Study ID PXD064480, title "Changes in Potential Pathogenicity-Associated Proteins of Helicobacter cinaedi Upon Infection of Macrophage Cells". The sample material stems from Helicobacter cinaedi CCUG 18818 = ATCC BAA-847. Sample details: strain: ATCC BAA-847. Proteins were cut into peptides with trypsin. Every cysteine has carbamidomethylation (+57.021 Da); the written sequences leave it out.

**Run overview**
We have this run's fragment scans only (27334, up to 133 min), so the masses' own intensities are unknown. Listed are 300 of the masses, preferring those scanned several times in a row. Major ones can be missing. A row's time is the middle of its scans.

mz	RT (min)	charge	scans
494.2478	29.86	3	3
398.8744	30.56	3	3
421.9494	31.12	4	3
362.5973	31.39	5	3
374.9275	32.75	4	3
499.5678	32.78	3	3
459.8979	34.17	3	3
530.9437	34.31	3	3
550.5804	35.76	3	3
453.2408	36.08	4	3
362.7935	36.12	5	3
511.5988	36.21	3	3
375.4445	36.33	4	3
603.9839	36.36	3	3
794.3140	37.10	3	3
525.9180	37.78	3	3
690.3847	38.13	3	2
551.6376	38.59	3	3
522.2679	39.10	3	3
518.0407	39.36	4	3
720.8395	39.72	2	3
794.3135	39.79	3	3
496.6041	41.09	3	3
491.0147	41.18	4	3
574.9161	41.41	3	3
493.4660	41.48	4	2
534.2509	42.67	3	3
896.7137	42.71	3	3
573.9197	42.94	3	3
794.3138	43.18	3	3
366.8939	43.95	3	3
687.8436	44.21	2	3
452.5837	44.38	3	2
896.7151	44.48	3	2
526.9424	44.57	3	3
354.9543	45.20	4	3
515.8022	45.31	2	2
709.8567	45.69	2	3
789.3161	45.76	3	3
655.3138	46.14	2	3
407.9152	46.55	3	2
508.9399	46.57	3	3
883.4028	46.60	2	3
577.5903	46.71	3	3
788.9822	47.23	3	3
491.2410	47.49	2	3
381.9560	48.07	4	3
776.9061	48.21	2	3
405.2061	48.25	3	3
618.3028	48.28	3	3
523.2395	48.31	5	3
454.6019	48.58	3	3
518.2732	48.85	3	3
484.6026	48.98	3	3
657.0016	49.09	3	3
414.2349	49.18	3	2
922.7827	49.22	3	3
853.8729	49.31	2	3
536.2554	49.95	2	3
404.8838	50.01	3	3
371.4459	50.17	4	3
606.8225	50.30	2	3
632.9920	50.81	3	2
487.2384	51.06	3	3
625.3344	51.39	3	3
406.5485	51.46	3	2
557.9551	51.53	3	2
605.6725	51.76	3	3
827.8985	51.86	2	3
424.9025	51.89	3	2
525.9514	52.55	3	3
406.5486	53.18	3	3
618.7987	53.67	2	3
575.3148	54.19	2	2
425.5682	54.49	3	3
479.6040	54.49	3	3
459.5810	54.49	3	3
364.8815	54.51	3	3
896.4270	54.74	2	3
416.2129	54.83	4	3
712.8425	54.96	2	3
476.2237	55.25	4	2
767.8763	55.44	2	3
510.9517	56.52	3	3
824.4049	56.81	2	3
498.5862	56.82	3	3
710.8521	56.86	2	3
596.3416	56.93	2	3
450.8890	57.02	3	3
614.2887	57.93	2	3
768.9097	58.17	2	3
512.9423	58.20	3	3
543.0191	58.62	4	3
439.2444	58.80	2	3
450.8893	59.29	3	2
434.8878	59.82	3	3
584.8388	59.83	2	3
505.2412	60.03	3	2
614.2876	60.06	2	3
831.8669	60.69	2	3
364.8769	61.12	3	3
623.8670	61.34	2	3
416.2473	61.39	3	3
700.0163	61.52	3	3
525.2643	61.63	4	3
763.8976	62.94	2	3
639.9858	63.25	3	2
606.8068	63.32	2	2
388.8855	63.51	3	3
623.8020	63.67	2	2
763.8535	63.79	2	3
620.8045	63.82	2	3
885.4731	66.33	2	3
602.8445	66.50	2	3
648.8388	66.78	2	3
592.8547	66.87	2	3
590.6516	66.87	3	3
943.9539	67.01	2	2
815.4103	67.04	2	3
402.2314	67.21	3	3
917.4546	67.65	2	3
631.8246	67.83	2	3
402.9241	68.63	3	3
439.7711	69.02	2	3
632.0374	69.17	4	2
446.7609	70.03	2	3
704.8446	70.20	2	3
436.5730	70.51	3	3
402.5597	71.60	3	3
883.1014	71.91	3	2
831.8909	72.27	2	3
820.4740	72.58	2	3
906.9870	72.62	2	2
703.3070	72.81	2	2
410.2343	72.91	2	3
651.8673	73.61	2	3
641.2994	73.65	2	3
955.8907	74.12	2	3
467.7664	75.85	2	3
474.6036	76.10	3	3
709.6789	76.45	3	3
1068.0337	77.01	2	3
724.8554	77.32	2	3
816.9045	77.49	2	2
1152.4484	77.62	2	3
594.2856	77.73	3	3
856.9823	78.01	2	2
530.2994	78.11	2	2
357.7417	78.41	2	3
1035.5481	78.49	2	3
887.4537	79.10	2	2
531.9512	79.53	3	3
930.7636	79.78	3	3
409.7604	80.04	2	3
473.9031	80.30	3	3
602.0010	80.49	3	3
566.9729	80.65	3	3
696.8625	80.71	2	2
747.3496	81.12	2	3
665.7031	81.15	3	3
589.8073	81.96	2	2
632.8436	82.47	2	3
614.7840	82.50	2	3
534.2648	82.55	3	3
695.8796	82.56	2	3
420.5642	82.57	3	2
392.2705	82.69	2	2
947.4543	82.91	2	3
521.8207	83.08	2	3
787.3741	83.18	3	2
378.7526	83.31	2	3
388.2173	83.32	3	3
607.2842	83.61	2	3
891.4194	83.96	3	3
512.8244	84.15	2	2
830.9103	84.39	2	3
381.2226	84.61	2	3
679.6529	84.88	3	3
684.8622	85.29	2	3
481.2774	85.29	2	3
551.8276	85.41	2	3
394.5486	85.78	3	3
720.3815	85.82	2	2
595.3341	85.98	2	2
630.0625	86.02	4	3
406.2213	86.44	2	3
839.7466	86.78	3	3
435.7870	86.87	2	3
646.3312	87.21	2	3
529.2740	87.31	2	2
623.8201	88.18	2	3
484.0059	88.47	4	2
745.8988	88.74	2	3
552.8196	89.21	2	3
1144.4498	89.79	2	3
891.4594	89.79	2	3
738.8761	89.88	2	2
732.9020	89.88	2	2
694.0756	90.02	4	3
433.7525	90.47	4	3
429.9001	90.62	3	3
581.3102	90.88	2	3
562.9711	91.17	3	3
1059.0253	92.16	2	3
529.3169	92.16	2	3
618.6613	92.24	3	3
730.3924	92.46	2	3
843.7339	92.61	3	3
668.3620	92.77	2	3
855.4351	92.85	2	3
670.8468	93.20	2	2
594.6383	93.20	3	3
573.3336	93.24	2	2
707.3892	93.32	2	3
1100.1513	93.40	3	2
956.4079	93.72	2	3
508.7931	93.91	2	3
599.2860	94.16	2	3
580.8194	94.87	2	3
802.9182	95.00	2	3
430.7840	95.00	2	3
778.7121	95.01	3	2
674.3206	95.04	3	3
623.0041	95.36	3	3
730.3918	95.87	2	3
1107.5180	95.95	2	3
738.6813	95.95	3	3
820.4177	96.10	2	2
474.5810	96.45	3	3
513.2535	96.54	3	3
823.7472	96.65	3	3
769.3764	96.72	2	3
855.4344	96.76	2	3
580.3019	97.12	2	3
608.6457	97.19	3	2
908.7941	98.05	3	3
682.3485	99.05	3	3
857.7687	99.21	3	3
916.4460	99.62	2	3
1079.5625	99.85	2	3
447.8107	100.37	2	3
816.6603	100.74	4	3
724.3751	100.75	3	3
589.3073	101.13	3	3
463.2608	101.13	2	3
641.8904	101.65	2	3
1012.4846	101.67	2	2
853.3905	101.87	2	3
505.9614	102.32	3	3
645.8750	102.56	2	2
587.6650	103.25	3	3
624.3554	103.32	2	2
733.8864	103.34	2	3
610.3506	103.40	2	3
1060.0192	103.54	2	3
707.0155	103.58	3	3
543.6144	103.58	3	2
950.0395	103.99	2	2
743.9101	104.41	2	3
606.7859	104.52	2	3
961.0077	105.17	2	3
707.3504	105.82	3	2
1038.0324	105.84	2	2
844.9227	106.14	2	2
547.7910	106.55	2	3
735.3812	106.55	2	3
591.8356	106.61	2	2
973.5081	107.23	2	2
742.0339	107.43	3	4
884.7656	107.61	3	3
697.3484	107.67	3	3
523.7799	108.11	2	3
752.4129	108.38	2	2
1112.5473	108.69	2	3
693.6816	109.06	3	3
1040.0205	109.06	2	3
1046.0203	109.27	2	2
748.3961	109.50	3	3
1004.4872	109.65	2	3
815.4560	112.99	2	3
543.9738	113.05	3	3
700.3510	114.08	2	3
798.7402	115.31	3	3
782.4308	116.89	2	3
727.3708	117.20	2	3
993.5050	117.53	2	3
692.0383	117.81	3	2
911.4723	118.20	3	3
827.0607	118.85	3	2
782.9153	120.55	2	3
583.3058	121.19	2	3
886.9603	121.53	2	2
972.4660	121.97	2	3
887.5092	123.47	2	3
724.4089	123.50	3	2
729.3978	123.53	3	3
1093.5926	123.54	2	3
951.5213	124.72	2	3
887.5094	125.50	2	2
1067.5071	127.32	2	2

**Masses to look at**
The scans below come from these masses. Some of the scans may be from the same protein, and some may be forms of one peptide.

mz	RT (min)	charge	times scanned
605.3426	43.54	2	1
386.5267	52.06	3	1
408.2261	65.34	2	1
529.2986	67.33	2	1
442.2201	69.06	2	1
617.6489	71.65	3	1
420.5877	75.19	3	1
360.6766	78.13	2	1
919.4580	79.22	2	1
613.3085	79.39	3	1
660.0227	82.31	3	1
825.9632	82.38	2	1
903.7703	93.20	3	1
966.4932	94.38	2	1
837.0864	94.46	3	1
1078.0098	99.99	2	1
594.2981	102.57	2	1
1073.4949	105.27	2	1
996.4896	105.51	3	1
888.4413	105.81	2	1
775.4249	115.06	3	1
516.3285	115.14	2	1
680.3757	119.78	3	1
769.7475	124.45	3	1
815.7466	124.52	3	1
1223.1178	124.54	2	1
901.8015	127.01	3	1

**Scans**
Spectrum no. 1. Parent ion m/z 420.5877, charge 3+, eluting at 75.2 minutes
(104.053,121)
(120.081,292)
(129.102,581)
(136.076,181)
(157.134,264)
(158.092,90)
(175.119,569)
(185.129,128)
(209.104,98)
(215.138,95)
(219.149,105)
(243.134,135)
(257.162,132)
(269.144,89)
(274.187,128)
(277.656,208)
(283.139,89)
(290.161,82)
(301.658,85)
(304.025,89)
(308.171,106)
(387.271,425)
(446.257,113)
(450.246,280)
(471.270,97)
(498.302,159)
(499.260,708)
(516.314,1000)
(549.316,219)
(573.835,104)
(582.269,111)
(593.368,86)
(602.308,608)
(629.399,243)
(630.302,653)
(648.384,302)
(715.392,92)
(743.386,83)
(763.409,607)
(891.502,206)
Sequence: IAALKDVVFQR, probability 99%
Peak labels:
- imm F, 120.081
- a2, 157.134
- y1-NH3, 158.092
- y1, 175.119
- b2, 185.129
- y7²⁺, 446.257
- y3, 450.246
- y4, 549.316
- y10²⁺, 573.835
- y5, 648.384
- y6, 763.409
- y7, 891.502
Further peaks fit a co-eluting peptide: IRDNMLELVR, 3+, precursor 420.24. Ions: y2 274.187, y3 387.271, b4 499.260, y4 516.314, y5 629.399, b5 630.302, b6 743.386

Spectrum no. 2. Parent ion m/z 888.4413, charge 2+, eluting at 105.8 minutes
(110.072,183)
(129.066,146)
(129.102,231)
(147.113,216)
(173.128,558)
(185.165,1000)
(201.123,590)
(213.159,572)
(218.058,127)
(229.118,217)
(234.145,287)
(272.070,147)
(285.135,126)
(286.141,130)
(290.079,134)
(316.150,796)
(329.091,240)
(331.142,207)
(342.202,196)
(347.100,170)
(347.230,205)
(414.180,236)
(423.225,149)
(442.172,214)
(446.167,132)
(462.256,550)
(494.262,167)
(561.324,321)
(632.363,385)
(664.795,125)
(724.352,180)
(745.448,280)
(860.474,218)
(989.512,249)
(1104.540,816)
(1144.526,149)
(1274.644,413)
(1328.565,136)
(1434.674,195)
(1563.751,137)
Sequence: LVECGIDEDLAVDLSK, probability 99%
Peak labels:
- y1-H2O, 129.102
- y1, 147.113
- LS-CO internal, 173.128
- a2, 185.165
- LS internal, 201.123
- b2, 213.159
- CG internal, 218.058
- VE internal, 229.118
- y2, 234.145
- EC-H2O internal, 272.070
- GID internal, 286.141
- EC internal, 290.079
- DLS internal, 316.150
- ECG-H2O internal, 329.091
- CGI internal, 331.142
- b3, 342.202
- ECG internal, 347.100
- y3, 347.230
- VECG internal, 446.167
- y4, 462.256
- y5, 561.324
- y6, 632.363
- y7, 745.448
- y8, 860.474
- y9, 989.512
- y10, 1104.540
- b10, 1144.526
- y12, 1274.644
- y13, 1434.674

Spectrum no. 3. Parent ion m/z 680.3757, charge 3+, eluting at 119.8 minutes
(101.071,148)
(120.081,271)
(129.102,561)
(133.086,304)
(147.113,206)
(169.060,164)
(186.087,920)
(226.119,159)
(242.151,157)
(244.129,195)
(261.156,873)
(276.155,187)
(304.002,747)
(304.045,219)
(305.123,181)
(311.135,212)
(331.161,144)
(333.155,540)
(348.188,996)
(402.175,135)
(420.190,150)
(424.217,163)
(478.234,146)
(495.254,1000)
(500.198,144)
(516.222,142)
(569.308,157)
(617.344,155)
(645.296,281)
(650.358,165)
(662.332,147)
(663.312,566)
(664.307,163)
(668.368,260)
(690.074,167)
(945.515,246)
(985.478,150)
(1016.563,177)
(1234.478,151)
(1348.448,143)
Sequence: QQALQVLQNATQVLLDEK, probability 90%
Peak labels:
- a1, 101.071
- y1-H2O, 129.102
- y1, 147.113
- y2, 276.155
- b3-NH3, 311.135
- b4-NH3, 424.217
- b5, 569.308
- y5, 617.344
- b6-H2O, 650.358
- b6, 668.368
- y8, 945.515
- y9, 1016.563

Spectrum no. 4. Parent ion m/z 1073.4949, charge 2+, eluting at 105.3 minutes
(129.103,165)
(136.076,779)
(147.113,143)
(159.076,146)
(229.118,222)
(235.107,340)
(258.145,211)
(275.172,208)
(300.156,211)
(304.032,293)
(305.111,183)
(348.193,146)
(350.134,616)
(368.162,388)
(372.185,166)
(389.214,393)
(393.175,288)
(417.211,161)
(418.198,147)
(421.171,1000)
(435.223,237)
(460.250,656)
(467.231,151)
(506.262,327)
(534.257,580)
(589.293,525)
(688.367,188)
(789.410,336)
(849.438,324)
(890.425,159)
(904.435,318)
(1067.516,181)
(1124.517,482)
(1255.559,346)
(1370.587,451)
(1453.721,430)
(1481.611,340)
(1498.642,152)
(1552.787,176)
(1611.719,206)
Sequence: no confident match

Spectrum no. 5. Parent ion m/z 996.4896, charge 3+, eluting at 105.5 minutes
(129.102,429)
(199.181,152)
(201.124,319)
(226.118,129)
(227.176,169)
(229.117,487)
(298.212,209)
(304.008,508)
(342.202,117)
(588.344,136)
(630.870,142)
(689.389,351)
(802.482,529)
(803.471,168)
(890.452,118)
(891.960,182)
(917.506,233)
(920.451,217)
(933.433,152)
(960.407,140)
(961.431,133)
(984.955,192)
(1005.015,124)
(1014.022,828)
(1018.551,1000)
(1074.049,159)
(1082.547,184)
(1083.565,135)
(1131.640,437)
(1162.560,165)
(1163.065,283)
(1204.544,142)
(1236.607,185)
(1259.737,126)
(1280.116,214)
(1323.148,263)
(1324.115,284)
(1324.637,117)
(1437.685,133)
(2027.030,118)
Sequence: no confident match

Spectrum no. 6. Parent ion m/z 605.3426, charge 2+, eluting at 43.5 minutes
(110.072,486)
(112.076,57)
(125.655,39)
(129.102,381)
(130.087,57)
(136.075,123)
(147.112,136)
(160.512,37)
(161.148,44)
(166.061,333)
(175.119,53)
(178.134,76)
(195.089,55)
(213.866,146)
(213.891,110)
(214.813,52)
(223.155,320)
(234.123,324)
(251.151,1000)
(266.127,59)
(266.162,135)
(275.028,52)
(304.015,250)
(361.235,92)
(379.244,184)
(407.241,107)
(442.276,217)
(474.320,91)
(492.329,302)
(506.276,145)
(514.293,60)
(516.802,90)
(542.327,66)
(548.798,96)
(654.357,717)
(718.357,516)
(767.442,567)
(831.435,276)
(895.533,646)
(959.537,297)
Sequence: LHKLPDIAM[+15.9949]R, probability 99%
Peak labels:
- imm H, 110.072
- y1, 175.119
- a2, 223.155
- b2, 251.151
- HK internal, 266.162
- b3-H2O, 361.235
- b3, 379.244
- y4-CH4SO, 442.276
- b4-H2O, 474.320
- b4, 492.329
- y4, 506.276
- y9-CH4SO²⁺, 516.802
- y9²⁺, 548.798
- y6-CH4SO, 654.357
- y6, 718.357
- y7-CH4SO, 767.442
- y7, 831.435
- y8-CH4SO, 895.533
- y8, 959.537

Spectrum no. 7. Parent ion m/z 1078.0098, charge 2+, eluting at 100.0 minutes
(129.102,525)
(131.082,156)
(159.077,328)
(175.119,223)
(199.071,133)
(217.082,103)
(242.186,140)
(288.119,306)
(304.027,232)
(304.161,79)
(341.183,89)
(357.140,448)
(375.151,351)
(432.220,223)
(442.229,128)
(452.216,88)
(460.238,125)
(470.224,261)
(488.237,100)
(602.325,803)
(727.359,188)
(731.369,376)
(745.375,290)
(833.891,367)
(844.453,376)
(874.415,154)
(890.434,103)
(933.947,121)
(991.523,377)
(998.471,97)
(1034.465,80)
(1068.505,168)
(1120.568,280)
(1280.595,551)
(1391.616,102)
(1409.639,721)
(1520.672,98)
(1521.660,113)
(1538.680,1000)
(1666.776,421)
Sequence: SAESLKEECEFLEGLQER via the M+1 peak, probability 99%
Peak labels:
- a2, 131.082
- b2, 159.077
- y1, 175.119
- ES-H2O internal, 199.071
- ES internal, 217.082
- LK internal, 242.186
- b3, 288.119
- y2, 304.161
- b4-H2O, 357.140
- b4, 375.151
- y3, 432.220
- a5, 460.238
- b5-H2O, 470.224
- b5, 488.237
- y5, 602.325
- b7-H2O, 727.359
- y6, 731.369
- b7, 745.375
- y13²⁺, 833.891
- y7, 844.453
- b8, 874.415
- y14²⁺, 890.434
- y15²⁺, 933.947
- y8, 991.523
- y16²⁺, 998.471
- prec-H2O²⁺, 1068.505
- y9, 1120.568
- y10, 1280.595
- y11-H2O, 1391.616
- y11, 1409.639
- y12-H2O, 1520.672
- y12-NH3, 1521.660
- y12, 1538.680
- y13, 1666.776

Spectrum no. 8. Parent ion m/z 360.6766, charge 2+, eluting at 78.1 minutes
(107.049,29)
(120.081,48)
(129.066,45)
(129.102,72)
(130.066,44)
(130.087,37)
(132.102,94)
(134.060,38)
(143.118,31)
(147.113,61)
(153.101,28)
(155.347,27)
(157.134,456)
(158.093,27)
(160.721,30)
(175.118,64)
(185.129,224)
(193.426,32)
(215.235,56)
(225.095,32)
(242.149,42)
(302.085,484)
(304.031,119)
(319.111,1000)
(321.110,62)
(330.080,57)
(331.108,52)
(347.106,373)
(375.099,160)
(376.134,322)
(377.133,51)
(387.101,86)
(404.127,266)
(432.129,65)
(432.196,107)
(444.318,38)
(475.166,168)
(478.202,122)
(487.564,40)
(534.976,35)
Sequence: none found

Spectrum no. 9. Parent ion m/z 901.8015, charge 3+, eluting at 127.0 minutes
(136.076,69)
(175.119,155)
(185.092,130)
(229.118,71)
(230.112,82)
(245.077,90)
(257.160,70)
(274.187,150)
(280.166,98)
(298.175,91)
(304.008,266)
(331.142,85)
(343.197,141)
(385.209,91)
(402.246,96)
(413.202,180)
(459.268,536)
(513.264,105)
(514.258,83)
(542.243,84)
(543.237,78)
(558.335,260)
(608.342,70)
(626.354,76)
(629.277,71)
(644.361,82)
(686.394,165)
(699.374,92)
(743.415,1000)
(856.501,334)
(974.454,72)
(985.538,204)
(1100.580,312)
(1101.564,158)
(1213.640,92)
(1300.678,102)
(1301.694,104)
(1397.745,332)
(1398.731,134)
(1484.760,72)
Sequence: STLTQIMCGILSPSLDELGQVGQVR via the M+1 peak, probability 99%
Peak labels:
- y1, 175.119
- SP internal, 185.092
- LD internal, 229.118
- TQ internal, 230.112
- DE internal, 245.077
- y2-NH3, 257.160
- y2, 274.187
- LSP-H2O internal, 280.166
- LSP internal, 298.175
- CGI internal, 331.142
- LTQ internal, 343.197
- b4-H2O, 385.209
- y3, 402.246
- PSLD internal, 413.202
- y4, 459.268
- b5-H2O, 513.264
- PSLDE internal, 542.243
- y5, 558.335
- b6-H2O, 626.354
- b6, 644.361
- y6, 686.394
- y13²⁺, 699.374
- y7, 743.415
- y8, 856.501
- b9-H2O, 974.454
- y9, 985.538
- y10, 1100.580
- y11, 1213.640
- y12, 1300.678
- y13, 1397.745
- y14, 1484.760

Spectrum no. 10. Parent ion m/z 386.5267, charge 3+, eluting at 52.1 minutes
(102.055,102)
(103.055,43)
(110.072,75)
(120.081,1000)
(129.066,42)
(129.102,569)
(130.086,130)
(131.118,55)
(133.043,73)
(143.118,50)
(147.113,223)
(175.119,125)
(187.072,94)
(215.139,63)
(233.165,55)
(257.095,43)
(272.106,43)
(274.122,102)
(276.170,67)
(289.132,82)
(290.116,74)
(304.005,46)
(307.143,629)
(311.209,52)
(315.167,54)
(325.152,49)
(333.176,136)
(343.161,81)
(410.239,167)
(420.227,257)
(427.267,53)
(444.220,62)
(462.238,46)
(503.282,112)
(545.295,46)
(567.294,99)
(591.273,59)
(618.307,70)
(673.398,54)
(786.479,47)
Sequence: FKGEEFICK, probability 99%
Peak labels:
- imm E, 102.055
- imm F, 120.081
- y1-H2O, 129.102
- y1-NH3, 130.086
- imm C(cam), 133.043
- y1, 147.113
- GE internal, 187.072
- IC internal, 274.122
- b2, 276.170
- y2-H2O, 289.132
- y2-NH3, 290.116
- y2, 307.143
- KGE internal, 315.167
- y3, 420.227
- b4-H2O, 444.220
- b4, 462.238
- y4, 567.294
- b5, 591.273

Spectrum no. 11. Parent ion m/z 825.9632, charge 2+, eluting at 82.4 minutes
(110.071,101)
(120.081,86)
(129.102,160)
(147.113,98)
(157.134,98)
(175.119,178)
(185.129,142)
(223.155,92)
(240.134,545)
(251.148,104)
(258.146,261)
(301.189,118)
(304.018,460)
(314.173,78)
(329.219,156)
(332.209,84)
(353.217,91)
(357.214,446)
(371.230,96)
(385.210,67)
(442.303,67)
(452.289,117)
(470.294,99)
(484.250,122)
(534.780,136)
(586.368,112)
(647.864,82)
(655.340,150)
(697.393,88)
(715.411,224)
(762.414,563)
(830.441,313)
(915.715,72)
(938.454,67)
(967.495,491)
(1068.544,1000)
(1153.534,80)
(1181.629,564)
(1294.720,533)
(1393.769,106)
Sequence: ASVVLITHDENIALR, probability 99%
Peak labels:
- imm H, 110.071
- IA-CO internal, 157.134
- y1, 175.119
- IA internal, 185.129
- b3-H2O, 240.134
- b3, 258.146
- a4, 329.219
- b4, 357.214
- a5, 442.303
- b5-H2O, 452.289
- b5, 470.294
- y8²⁺, 484.250
- y9²⁺, 534.780
- y5, 586.368
- y11²⁺, 647.864
- y12²⁺, 697.393
- y6, 715.411
- y7, 830.441
- y8, 967.495
- y9, 1068.544
- y10, 1181.629
- y11, 1294.720
- y12, 1393.769

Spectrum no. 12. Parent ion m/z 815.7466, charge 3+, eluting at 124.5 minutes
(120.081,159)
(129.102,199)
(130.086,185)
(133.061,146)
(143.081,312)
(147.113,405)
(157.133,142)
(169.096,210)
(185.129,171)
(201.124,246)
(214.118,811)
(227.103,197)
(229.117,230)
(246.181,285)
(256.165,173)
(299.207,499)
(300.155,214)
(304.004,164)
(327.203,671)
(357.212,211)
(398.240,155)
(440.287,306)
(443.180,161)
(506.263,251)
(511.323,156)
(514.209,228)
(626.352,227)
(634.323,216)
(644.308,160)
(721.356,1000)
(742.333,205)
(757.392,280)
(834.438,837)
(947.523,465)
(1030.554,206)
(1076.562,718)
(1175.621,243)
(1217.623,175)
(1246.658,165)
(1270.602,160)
Sequence: AAAILADMPESEAVEILSQMEVK, probability 99%
Peak labels:
- y1-H2O, 129.102
- y1-NH3, 130.086
- b2, 143.081
- y1, 147.113
- AI-CO internal, 157.133
- AI internal, 185.129
- LS internal, 201.124
- b3, 214.118
- PE internal, 227.103
- VE internal, 229.117
- y2, 246.181
- AAI internal, 256.165
- a4, 299.207
- LAD internal, 300.155
- b4, 327.203
- y3-H2O, 357.212
- b5, 440.287
- PESE internal, 443.180
- y4, 506.263
- b6, 511.323
- b7, 626.352
- y5, 634.323
- y6, 721.356
- b8, 757.392
- y7, 834.438
- y8, 947.523
- y9, 1076.562
- b13, 1270.602

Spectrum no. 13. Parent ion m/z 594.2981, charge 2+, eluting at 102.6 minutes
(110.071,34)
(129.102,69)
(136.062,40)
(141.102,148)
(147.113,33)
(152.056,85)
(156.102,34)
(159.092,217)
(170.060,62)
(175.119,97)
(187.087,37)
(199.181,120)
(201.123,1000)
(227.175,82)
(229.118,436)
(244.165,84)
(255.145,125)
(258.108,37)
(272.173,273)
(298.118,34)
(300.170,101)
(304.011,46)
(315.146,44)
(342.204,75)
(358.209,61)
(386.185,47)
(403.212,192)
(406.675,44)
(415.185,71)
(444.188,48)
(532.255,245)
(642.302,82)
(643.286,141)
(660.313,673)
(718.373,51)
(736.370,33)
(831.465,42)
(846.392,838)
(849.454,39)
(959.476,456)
Sequence: DILWQEMPR, probability 99%
Peak labels:
- imm W, 159.092
- y1, 175.119
- IL-CO internal, 199.181
- a2, 201.123
- IL internal, 227.175
- b2, 229.118
- y2-NH3, 255.145
- QE internal, 258.108
- y2, 272.173
- LW internal, 300.170
- WQ internal, 315.146
- b3, 342.204
- y3-NH3, 386.185
- y3, 403.212
- y6-NH3²⁺, 415.185
- WQE internal, 444.188
- y4, 532.255
- y5-H2O, 642.302
- y5-NH3, 643.286
- y5, 660.313
- y6, 846.392
- y7, 959.476

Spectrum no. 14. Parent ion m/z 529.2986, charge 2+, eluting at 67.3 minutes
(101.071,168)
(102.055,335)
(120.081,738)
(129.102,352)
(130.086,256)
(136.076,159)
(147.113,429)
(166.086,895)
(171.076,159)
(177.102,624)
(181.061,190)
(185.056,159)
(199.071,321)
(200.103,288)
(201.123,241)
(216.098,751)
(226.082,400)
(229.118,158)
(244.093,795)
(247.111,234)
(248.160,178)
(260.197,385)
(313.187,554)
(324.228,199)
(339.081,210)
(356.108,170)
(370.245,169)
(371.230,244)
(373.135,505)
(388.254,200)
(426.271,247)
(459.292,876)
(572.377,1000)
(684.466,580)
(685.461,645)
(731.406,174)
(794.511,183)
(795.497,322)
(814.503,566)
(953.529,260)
Sequence: NEEILAQIK, probability 99%
Peak labels:
- imm Q, 101.071
- imm E, 102.055
- y1-H2O, 129.102
- y1-NH3, 130.086
- y1, 147.113
- AQ internal, 200.103
- a2, 216.098
- b2-H2O, 226.082
- b2, 244.093
- y2, 260.197
- LAQ internal, 313.187
- b3-NH3, 356.108
- y3-H2O, 370.245
- y3-NH3, 371.230
- b3, 373.135
- y3, 388.254
- ILAQ internal, 426.271
- y4, 459.292
- y5, 572.377
- y6, 685.461
- y7, 814.503

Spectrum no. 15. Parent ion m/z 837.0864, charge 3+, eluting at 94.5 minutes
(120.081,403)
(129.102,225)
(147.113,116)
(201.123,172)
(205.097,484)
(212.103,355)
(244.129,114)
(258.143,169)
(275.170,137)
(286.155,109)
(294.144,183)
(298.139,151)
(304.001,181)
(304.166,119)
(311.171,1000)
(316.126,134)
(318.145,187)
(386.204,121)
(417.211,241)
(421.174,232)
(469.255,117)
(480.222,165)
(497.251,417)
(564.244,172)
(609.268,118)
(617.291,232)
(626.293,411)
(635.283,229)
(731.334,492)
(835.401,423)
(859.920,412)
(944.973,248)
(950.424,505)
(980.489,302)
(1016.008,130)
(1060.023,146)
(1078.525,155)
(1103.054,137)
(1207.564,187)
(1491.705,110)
Sequence: no peptide assigned

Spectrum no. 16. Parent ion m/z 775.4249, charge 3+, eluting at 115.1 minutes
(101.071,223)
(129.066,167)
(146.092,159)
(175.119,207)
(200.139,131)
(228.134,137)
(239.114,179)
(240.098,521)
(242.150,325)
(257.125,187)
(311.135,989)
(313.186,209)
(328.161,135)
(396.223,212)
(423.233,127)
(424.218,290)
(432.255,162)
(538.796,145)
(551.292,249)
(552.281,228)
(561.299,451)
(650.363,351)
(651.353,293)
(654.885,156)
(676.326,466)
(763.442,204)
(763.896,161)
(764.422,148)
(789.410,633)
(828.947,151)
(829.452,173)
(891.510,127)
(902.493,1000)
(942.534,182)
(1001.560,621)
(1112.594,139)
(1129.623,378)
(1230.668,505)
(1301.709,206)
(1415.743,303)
Relative to scan 3, this peptide measures about 285.15 Da heavier. Moved by the same mass: scan 3's y1 to 432.255 (y3 here), y2 to 561.299 (y4 here), y5 to 902.493 (y7 here), y8 to 1230.668 (y10 here), y9 to 1301.709 (y11 here).
Sequence: QQALQVLQNATQVLLDEKER, probability 99%
Peak labels:
- a1, 101.071
- y1, 175.119
- QV-CO internal, 200.139
- QV internal, 228.134
- b2-H2O, 239.114
- b2-NH3, 240.098
- LQ internal, 242.150
- b2, 257.125
- b3-NH3, 311.135
- QAL internal, 313.186
- b3, 328.161
- b4-H2O, 423.233
- b4-NH3, 424.218
- y3, 432.255
- b5-H2O, 551.292
- b5-NH3, 552.281
- y4, 561.299
- b6-H2O, 650.363
- y11²⁺, 651.353
- y5, 676.326
- b7-H2O, 763.442
- y13-NH3²⁺, 763.896
- b7-NH3, 764.422
- y6, 789.410
- y14²⁺, 828.947
- y14²⁺ 13C, 829.452
- b8-H2O, 891.510
- y7, 902.493
- y8, 1001.560
- y9-NH3, 1112.594
- y9, 1129.623
- y10, 1230.668
- y11, 1301.709
- y12, 1415.743

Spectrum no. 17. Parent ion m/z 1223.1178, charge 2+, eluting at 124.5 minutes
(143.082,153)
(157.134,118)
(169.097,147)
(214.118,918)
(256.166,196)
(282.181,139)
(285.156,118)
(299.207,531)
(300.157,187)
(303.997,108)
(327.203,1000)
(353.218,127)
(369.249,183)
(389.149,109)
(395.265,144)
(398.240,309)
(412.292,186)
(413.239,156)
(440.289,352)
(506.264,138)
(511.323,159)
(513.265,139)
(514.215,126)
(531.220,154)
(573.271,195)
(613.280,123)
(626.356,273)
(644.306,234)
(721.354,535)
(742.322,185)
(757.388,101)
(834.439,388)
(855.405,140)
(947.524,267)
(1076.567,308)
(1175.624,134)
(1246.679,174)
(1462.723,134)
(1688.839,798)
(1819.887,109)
The same neutral mass as scan 12, in a different charge state and at about the same time. Shared peaks include that scan's b6, b7, b8, y4, y6, y7, y8 and y9.
Sequence: AAAILADMPESEAVEILSQMEVK, probability 99%
Peak labels:
- b2, 143.082
- b3, 214.118
- AAI internal, 256.166
- a4, 299.207
- LAD internal, 300.157
- b4, 327.203
- AAIL internal, 369.249
- QME internal, 389.149
- a5, 412.292
- ILAD internal, 413.239
- b5, 440.289
- y4, 506.264
- b6, 511.323
- PESEA internal, 514.215
- PESEAV internal, 613.280
- b7, 626.356
- y6, 721.354
- b8, 757.388
- y7, 834.439
- y8, 947.524
- y9, 1076.567
- y10, 1175.624
- y11, 1246.679
- y15, 1688.839
- y16, 1819.887

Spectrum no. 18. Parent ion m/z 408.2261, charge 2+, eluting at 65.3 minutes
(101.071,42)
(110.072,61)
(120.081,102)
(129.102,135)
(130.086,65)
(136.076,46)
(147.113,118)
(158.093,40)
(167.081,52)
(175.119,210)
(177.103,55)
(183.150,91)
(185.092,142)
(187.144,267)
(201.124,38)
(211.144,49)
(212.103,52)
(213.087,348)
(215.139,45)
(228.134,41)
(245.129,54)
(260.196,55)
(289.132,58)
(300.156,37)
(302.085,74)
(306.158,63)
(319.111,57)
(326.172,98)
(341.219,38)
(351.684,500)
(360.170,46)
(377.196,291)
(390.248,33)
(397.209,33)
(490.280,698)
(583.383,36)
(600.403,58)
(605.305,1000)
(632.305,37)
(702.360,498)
Sequence: LPDIAMR, probability 99%
Peak labels:
- y1-NH3, 158.093
- y1, 175.119
- a2, 183.150
- PD-CO internal, 185.092
- b2, 211.144
- PD internal, 213.087
- y2-NH3, 289.132
- DIA internal, 300.156
- y2, 306.158
- b3, 326.172
- y6²⁺, 351.684
- y3-NH3, 360.170
- y3, 377.196
- PDIA internal, 397.209
- y4, 490.280
- y5, 605.305
- y6, 702.360

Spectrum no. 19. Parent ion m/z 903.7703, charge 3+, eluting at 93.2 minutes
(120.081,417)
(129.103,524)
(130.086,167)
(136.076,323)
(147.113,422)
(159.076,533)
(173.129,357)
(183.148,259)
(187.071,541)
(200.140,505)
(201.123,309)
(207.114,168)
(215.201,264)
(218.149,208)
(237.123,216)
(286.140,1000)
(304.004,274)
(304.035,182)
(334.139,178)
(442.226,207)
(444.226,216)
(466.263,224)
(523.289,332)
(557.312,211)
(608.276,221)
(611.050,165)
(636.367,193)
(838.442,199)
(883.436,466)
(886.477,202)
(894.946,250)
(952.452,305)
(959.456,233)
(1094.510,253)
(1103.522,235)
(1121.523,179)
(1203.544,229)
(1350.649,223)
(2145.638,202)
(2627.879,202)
Sequence: no peptide assigned

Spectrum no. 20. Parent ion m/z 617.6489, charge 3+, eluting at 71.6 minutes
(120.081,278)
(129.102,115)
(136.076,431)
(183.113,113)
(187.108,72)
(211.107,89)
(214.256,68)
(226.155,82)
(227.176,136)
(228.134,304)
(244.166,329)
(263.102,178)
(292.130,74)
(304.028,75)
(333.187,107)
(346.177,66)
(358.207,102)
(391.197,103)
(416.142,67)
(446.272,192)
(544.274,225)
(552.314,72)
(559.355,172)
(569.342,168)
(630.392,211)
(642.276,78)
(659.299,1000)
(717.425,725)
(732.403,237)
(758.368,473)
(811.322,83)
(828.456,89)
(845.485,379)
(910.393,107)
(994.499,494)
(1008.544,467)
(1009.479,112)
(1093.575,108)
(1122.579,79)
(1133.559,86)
Sequence: no confident match

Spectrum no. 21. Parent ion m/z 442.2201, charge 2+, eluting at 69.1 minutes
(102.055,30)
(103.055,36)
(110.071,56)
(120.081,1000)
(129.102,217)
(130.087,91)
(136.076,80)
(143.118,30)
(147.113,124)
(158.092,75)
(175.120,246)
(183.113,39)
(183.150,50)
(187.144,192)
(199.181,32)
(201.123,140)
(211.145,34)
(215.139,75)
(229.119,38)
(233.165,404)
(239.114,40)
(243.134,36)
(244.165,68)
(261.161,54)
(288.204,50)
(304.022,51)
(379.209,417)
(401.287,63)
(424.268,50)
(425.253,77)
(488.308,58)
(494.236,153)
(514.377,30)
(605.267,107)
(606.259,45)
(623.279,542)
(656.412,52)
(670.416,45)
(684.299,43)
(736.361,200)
Sequence: FLEDGFR, probability 99%
Peak labels:
- imm E, 102.055
- imm F, 120.081
- y1-NH3, 158.092
- y1, 175.120
- LE-CO internal, 215.139
- a2, 233.165
- LE internal, 243.134
- b2, 261.161
- y3, 379.209
- y4, 494.236
- y5-H2O, 605.267
- y5-NH3, 606.259
- y5, 623.279
- y6, 736.361

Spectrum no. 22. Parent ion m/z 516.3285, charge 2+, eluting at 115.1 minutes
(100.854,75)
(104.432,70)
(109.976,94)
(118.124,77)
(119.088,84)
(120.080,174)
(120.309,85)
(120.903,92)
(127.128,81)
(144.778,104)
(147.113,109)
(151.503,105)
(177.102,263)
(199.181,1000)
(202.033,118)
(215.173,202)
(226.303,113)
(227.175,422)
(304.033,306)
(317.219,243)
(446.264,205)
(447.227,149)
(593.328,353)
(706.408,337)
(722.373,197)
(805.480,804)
Sequence: LLVLFEGLK, probability 99%
Peak labels:
- imm F, 120.080
- y1, 147.113
- a2, 199.181
- b2, 227.175
- y3, 317.219
- y4, 446.264
- LFEG internal, 447.227
- y5, 593.328
- y6, 706.408
- y7, 805.480

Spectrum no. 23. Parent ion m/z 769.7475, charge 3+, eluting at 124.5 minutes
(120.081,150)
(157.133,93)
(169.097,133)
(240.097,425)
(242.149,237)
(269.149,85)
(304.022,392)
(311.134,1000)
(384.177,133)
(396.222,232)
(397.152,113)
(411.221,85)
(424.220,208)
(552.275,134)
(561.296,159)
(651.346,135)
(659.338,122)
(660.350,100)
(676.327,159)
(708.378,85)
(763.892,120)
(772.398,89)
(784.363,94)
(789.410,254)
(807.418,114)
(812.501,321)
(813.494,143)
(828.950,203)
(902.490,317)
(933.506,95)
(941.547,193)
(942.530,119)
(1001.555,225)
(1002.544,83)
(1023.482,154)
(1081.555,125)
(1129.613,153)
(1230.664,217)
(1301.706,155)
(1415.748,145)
Compared with scan 16, this peptide measures about 17.03 Da lighter. Shared peaks include that scan's y6, y7, y8, y9, y10, y11, y12 and y14²⁺. Moved by the same mass: that scan's b2 to 240.097, b3 to 311.134.
Sequence: [-17.0265]-QQALQVLQNATQVLLDEKER, probability 99%
Peak labels:
- b2, 240.097
- LQ internal, 242.149
- b3, 311.134
- a4, 396.222
- b4, 424.220
- b5, 552.275
- y4, 561.296
- b6, 651.346
- y5, 676.327
- y12²⁺, 708.378
- y13-NH3²⁺, 763.892
- y13²⁺, 772.398
- y6, 789.410
- y14²⁺, 828.950
- y7, 902.490
- y16-H2O²⁺, 933.506
- y8, 1001.555
- b18²⁺, 1002.544
- y9, 1129.613
- y10, 1230.664
- y11, 1301.706
- y12, 1415.748

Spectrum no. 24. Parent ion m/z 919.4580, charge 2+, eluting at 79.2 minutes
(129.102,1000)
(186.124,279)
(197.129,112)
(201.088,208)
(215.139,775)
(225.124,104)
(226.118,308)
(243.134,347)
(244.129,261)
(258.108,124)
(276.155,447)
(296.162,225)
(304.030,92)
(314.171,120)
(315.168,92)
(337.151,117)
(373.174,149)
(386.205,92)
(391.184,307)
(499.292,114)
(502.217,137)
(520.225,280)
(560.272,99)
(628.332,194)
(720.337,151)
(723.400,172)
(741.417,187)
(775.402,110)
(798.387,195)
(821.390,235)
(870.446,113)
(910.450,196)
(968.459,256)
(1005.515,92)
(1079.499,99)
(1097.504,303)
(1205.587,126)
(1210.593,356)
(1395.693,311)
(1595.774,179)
Sequence: EIAEGKIEFTSIEDKE, probability 99%
Peak labels:
- GK internal, 186.124
- AE internal, 201.088
- a2, 215.139
- b2-H2O, 225.124
- b2, 243.134
- DK internal, 244.129
- AEG internal, 258.108
- y2, 276.155
- b3-H2O, 296.162
- b3, 314.171
- EGK internal, 315.168
- y3-H2O, 373.174
- AEGK internal, 386.205
- y3, 391.184
- y4-H2O, 502.217
- y4, 520.225
- b6, 628.332
- y6, 720.337
- b7-H2O, 723.400
- b7, 741.417
- y14²⁺, 798.387
- y7, 821.390
- b8, 870.446
- prec-H2O²⁺, 910.450
- y8, 968.459
- y9-H2O, 1079.499
- y9, 1097.504
- y10, 1210.593
- y12, 1395.693
- y14, 1595.774

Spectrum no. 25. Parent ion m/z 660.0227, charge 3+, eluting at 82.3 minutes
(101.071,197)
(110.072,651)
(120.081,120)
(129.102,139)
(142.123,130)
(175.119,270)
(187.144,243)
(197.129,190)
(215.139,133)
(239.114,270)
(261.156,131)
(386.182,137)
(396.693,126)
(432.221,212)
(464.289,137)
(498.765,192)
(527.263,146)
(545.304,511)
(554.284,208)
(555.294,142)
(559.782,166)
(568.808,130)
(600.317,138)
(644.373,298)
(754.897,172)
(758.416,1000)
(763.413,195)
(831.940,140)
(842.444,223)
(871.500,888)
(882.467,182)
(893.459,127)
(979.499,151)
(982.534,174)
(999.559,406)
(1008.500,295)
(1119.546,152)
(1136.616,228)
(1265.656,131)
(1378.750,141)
Sequence: ITTHFLEHQLNVIQER, probability 99%
Peak labels:
- imm Q, 101.071
- imm H, 110.072
- imm F, 120.081
- y1, 175.119
- a2, 187.144
- b2-H2O, 197.129
- b2, 215.139
- TH internal, 239.114
- THF internal, 386.182
- y3, 432.221
- HFLE internal, 527.263
- y4, 545.304
- b9²⁺, 554.284
- y9²⁺, 568.808
- b5, 600.317
- y5, 644.373
- y12-NH3²⁺, 754.897
- y6, 758.416
- y12²⁺, 763.413
- y13²⁺, 831.940
- b7, 842.444
- y7, 871.500
- y14²⁺, 882.467
- b8, 979.499
- y8-NH3, 982.534
- y8, 999.559
- y9, 1136.616
- y10, 1265.656
- y11, 1378.750

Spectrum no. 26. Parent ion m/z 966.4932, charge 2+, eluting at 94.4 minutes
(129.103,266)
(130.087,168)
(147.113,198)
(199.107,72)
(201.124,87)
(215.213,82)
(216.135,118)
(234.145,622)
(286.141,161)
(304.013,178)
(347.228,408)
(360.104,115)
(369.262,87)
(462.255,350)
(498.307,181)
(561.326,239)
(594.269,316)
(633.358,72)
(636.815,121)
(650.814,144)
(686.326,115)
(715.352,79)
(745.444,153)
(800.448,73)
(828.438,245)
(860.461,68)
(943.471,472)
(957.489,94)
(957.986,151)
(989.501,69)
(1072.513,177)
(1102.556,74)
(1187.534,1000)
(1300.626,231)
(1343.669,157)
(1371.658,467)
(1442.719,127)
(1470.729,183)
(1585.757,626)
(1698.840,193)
Relative to scan 2, this peptide measures about 156.10 Da heavier. Shared peaks include that scan's y1, y2, y3, y4, y5, y7, y8 and y9. Shifted by that mass: that scan's b2 to 369.262 (b3 here), b3 to 498.307 (b4 here), b10 to 1300.626 (b11 here).
Sequence: RLVECGIDEDLAVDLSK, probability 99%
Peak labels:
- y1-H2O, 129.103
- y1-NH3, 130.087
- y1, 147.113
- LS internal, 201.124
- y2-H2O, 216.135
- y2, 234.145
- GID internal, 286.141
- y3, 347.228
- DED internal, 360.104
- b3, 369.262
- y4, 462.255
- b4, 498.307
- y5, 561.326
- b10²⁺, 594.269
- b11²⁺, 650.814
- b12²⁺, 686.326
- b6, 715.352
- y7, 745.444
- a7, 800.448
- b7, 828.438
- y8, 860.461
- b8, 943.471
- prec-H2O²⁺, 957.489
- prec-NH3²⁺, 957.986
- y9, 989.501
- b9, 1072.513
- b10, 1187.534
- b11, 1300.626
- a12, 1343.669
- b12, 1371.658
- b13, 1470.729
- b14, 1585.757
- b15, 1698.840

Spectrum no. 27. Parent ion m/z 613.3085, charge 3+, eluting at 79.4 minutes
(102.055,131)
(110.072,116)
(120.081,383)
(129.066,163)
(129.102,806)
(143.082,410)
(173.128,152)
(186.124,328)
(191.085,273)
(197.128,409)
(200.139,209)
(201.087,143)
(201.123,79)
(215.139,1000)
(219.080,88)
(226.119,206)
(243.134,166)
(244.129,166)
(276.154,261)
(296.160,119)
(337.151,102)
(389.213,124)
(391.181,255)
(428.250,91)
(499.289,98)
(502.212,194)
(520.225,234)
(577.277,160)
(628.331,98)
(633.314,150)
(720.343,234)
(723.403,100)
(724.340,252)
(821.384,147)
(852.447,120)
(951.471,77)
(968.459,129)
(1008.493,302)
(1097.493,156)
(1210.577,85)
Same neutral mass as scan 24, in a different charge state and at about the same time. Shared peaks include that scan's y2, y3, y4, y6, y7, y8, y9 and y10.
Sequence: EIAEGKIEFTSIEDKE, probability 99%
Peak labels:
- a1, 102.055
- imm F, 120.081
- SI-CO internal, 173.128
- GK internal, 186.124
- AE internal, 201.087
- SI internal, 201.123
- a2, 215.139
- b2, 243.134
- DK internal, 244.129
- y2, 276.154
- b3-H2O, 296.160
- y3, 391.181
- EGKI internal, 428.250
- y4-H2O, 502.212
- y4, 520.225
- b6, 628.331
- y5, 633.314
- y6, 720.343
- b7-H2O, 723.403
- y7, 821.384
- b8-H2O, 852.447
- y8, 968.459
- y9, 1097.493
- y10, 1210.577

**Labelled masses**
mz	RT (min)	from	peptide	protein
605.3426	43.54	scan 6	LHKLPDIAM[+15.9949]R	rpoZ
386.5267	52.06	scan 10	FKGEEFICK	DUF455 domain-containing protein (A0ABN0BCL6)
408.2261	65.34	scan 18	LPDIAMR	rpoZ
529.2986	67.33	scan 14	NEEILAQIK	Magnesium transporter MgtE intracellular domain-containing protein (A0AAI8MP73)
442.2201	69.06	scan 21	FLEDGFR	DUF455 domain-containing protein (A0ABN0BCL6)
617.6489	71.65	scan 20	unlabelled	-
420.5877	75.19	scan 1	IAALKDVVFQR	DUF455 domain-containing protein (A0ABN0BCL6)
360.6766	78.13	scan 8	unlabelled	-
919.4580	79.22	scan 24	EIAEGKIEFTSIEDKE	rpoZ
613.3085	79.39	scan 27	EIAEGKIEFTSIEDKE	rpoZ
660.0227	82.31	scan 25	ITTHFLEHQLNVIQER	Campylobacter invasion antigen D C-terminal domain-containing protein (A0ABN0BE15)
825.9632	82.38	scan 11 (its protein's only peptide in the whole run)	ASVVLITHDENIALR	nikE (rests on one peptide)
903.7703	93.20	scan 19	unlabelled	-
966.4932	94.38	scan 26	RLVECGIDEDLAVDLSK	DUF455 domain-containing protein (A0ABN0BCL6)
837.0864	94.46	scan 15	unlabelled	-
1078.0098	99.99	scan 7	SAESLKEECEFLEGLQER via the M+1 peak	Campylobacter invasion antigen D C-terminal domain-containing protein (A0ABN0BE15)
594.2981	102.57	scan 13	DILWQEMPR	DUF455 domain-containing protein (A0ABN0BCL6)
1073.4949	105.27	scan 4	unlabelled	-
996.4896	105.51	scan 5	unlabelled	-
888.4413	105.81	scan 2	LVECGIDEDLAVDLSK	DUF455 domain-containing protein (A0ABN0BCL6)
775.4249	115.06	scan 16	QQALQVLQNATQVLLDEKER	Magnesium transporter MgtE intracellular domain-containing protein (A0AAI8MP73)
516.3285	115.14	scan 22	LLVLFEGLK	Campylobacter invasion antigen D C-terminal domain-containing protein (A0ABN0BE15)
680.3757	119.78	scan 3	QQALQVLQNATQVLLDEK	Magnesium transporter MgtE intracellular domain-containing protein (A0AAI8MP73)
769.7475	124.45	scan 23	[-17.0265]-QQALQVLQNATQVLLDEKER	Magnesium transporter MgtE intracellular domain-containing protein (A0AAI8MP73)
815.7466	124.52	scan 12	AAAILADMPESEAVEILSQMEVK	Magnesium transporter MgtE intracellular domain-containing protein (A0AAI8MP73)
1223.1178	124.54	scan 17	AAAILADMPESEAVEILSQMEVK	Magnesium transporter MgtE intracellular domain-containing protein (A0AAI8MP73)
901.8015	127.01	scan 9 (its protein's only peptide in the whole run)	STLTQIMCGILSPSLDELGQVGQVR via the M+1 peak	nikE (rests on one peptide)

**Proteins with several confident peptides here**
- Scans 1, 2, 10, 13, 21 and 26: 6 peptides of DUF455 domain-containing protein (HCCG_01676, A0ABN0BCL6). These scans cover residues 55-63, 149-157, 268-274, 314-324 and 374-390 of its 397 residues.
- Scans 3, 12, 14, 16, 17 and 23: 4 peptides of Magnesium transporter MgtE intracellular domain-containing protein (HCBAA847_2134, A0AAI8MP73). These scans cover residues 50-69, 121-129 and 148-170 of its 278 residues.
- Scans 6, 18, 24 and 27: 3 peptides of DNA-directed RNA polymerase subunit omega (rpoZ, A0AAI8QG58). These scans cover residues 49-74 of its 74 residues.
- Scans 7, 22 and 25: 3 peptides of Campylobacter invasion antigen D C-terminal domain-containing protein (HCCG_01576, A0ABN0BE15). These scans cover residues 60-86 and 99-114 of its 120 residues.
- Scans 9 and 11: 2 peptides of Nickel ABC transporter ATP-binding protein (nikE, A0AAI8MMV2). These scans cover residues 49-73 and 207-221 of its 249 residues.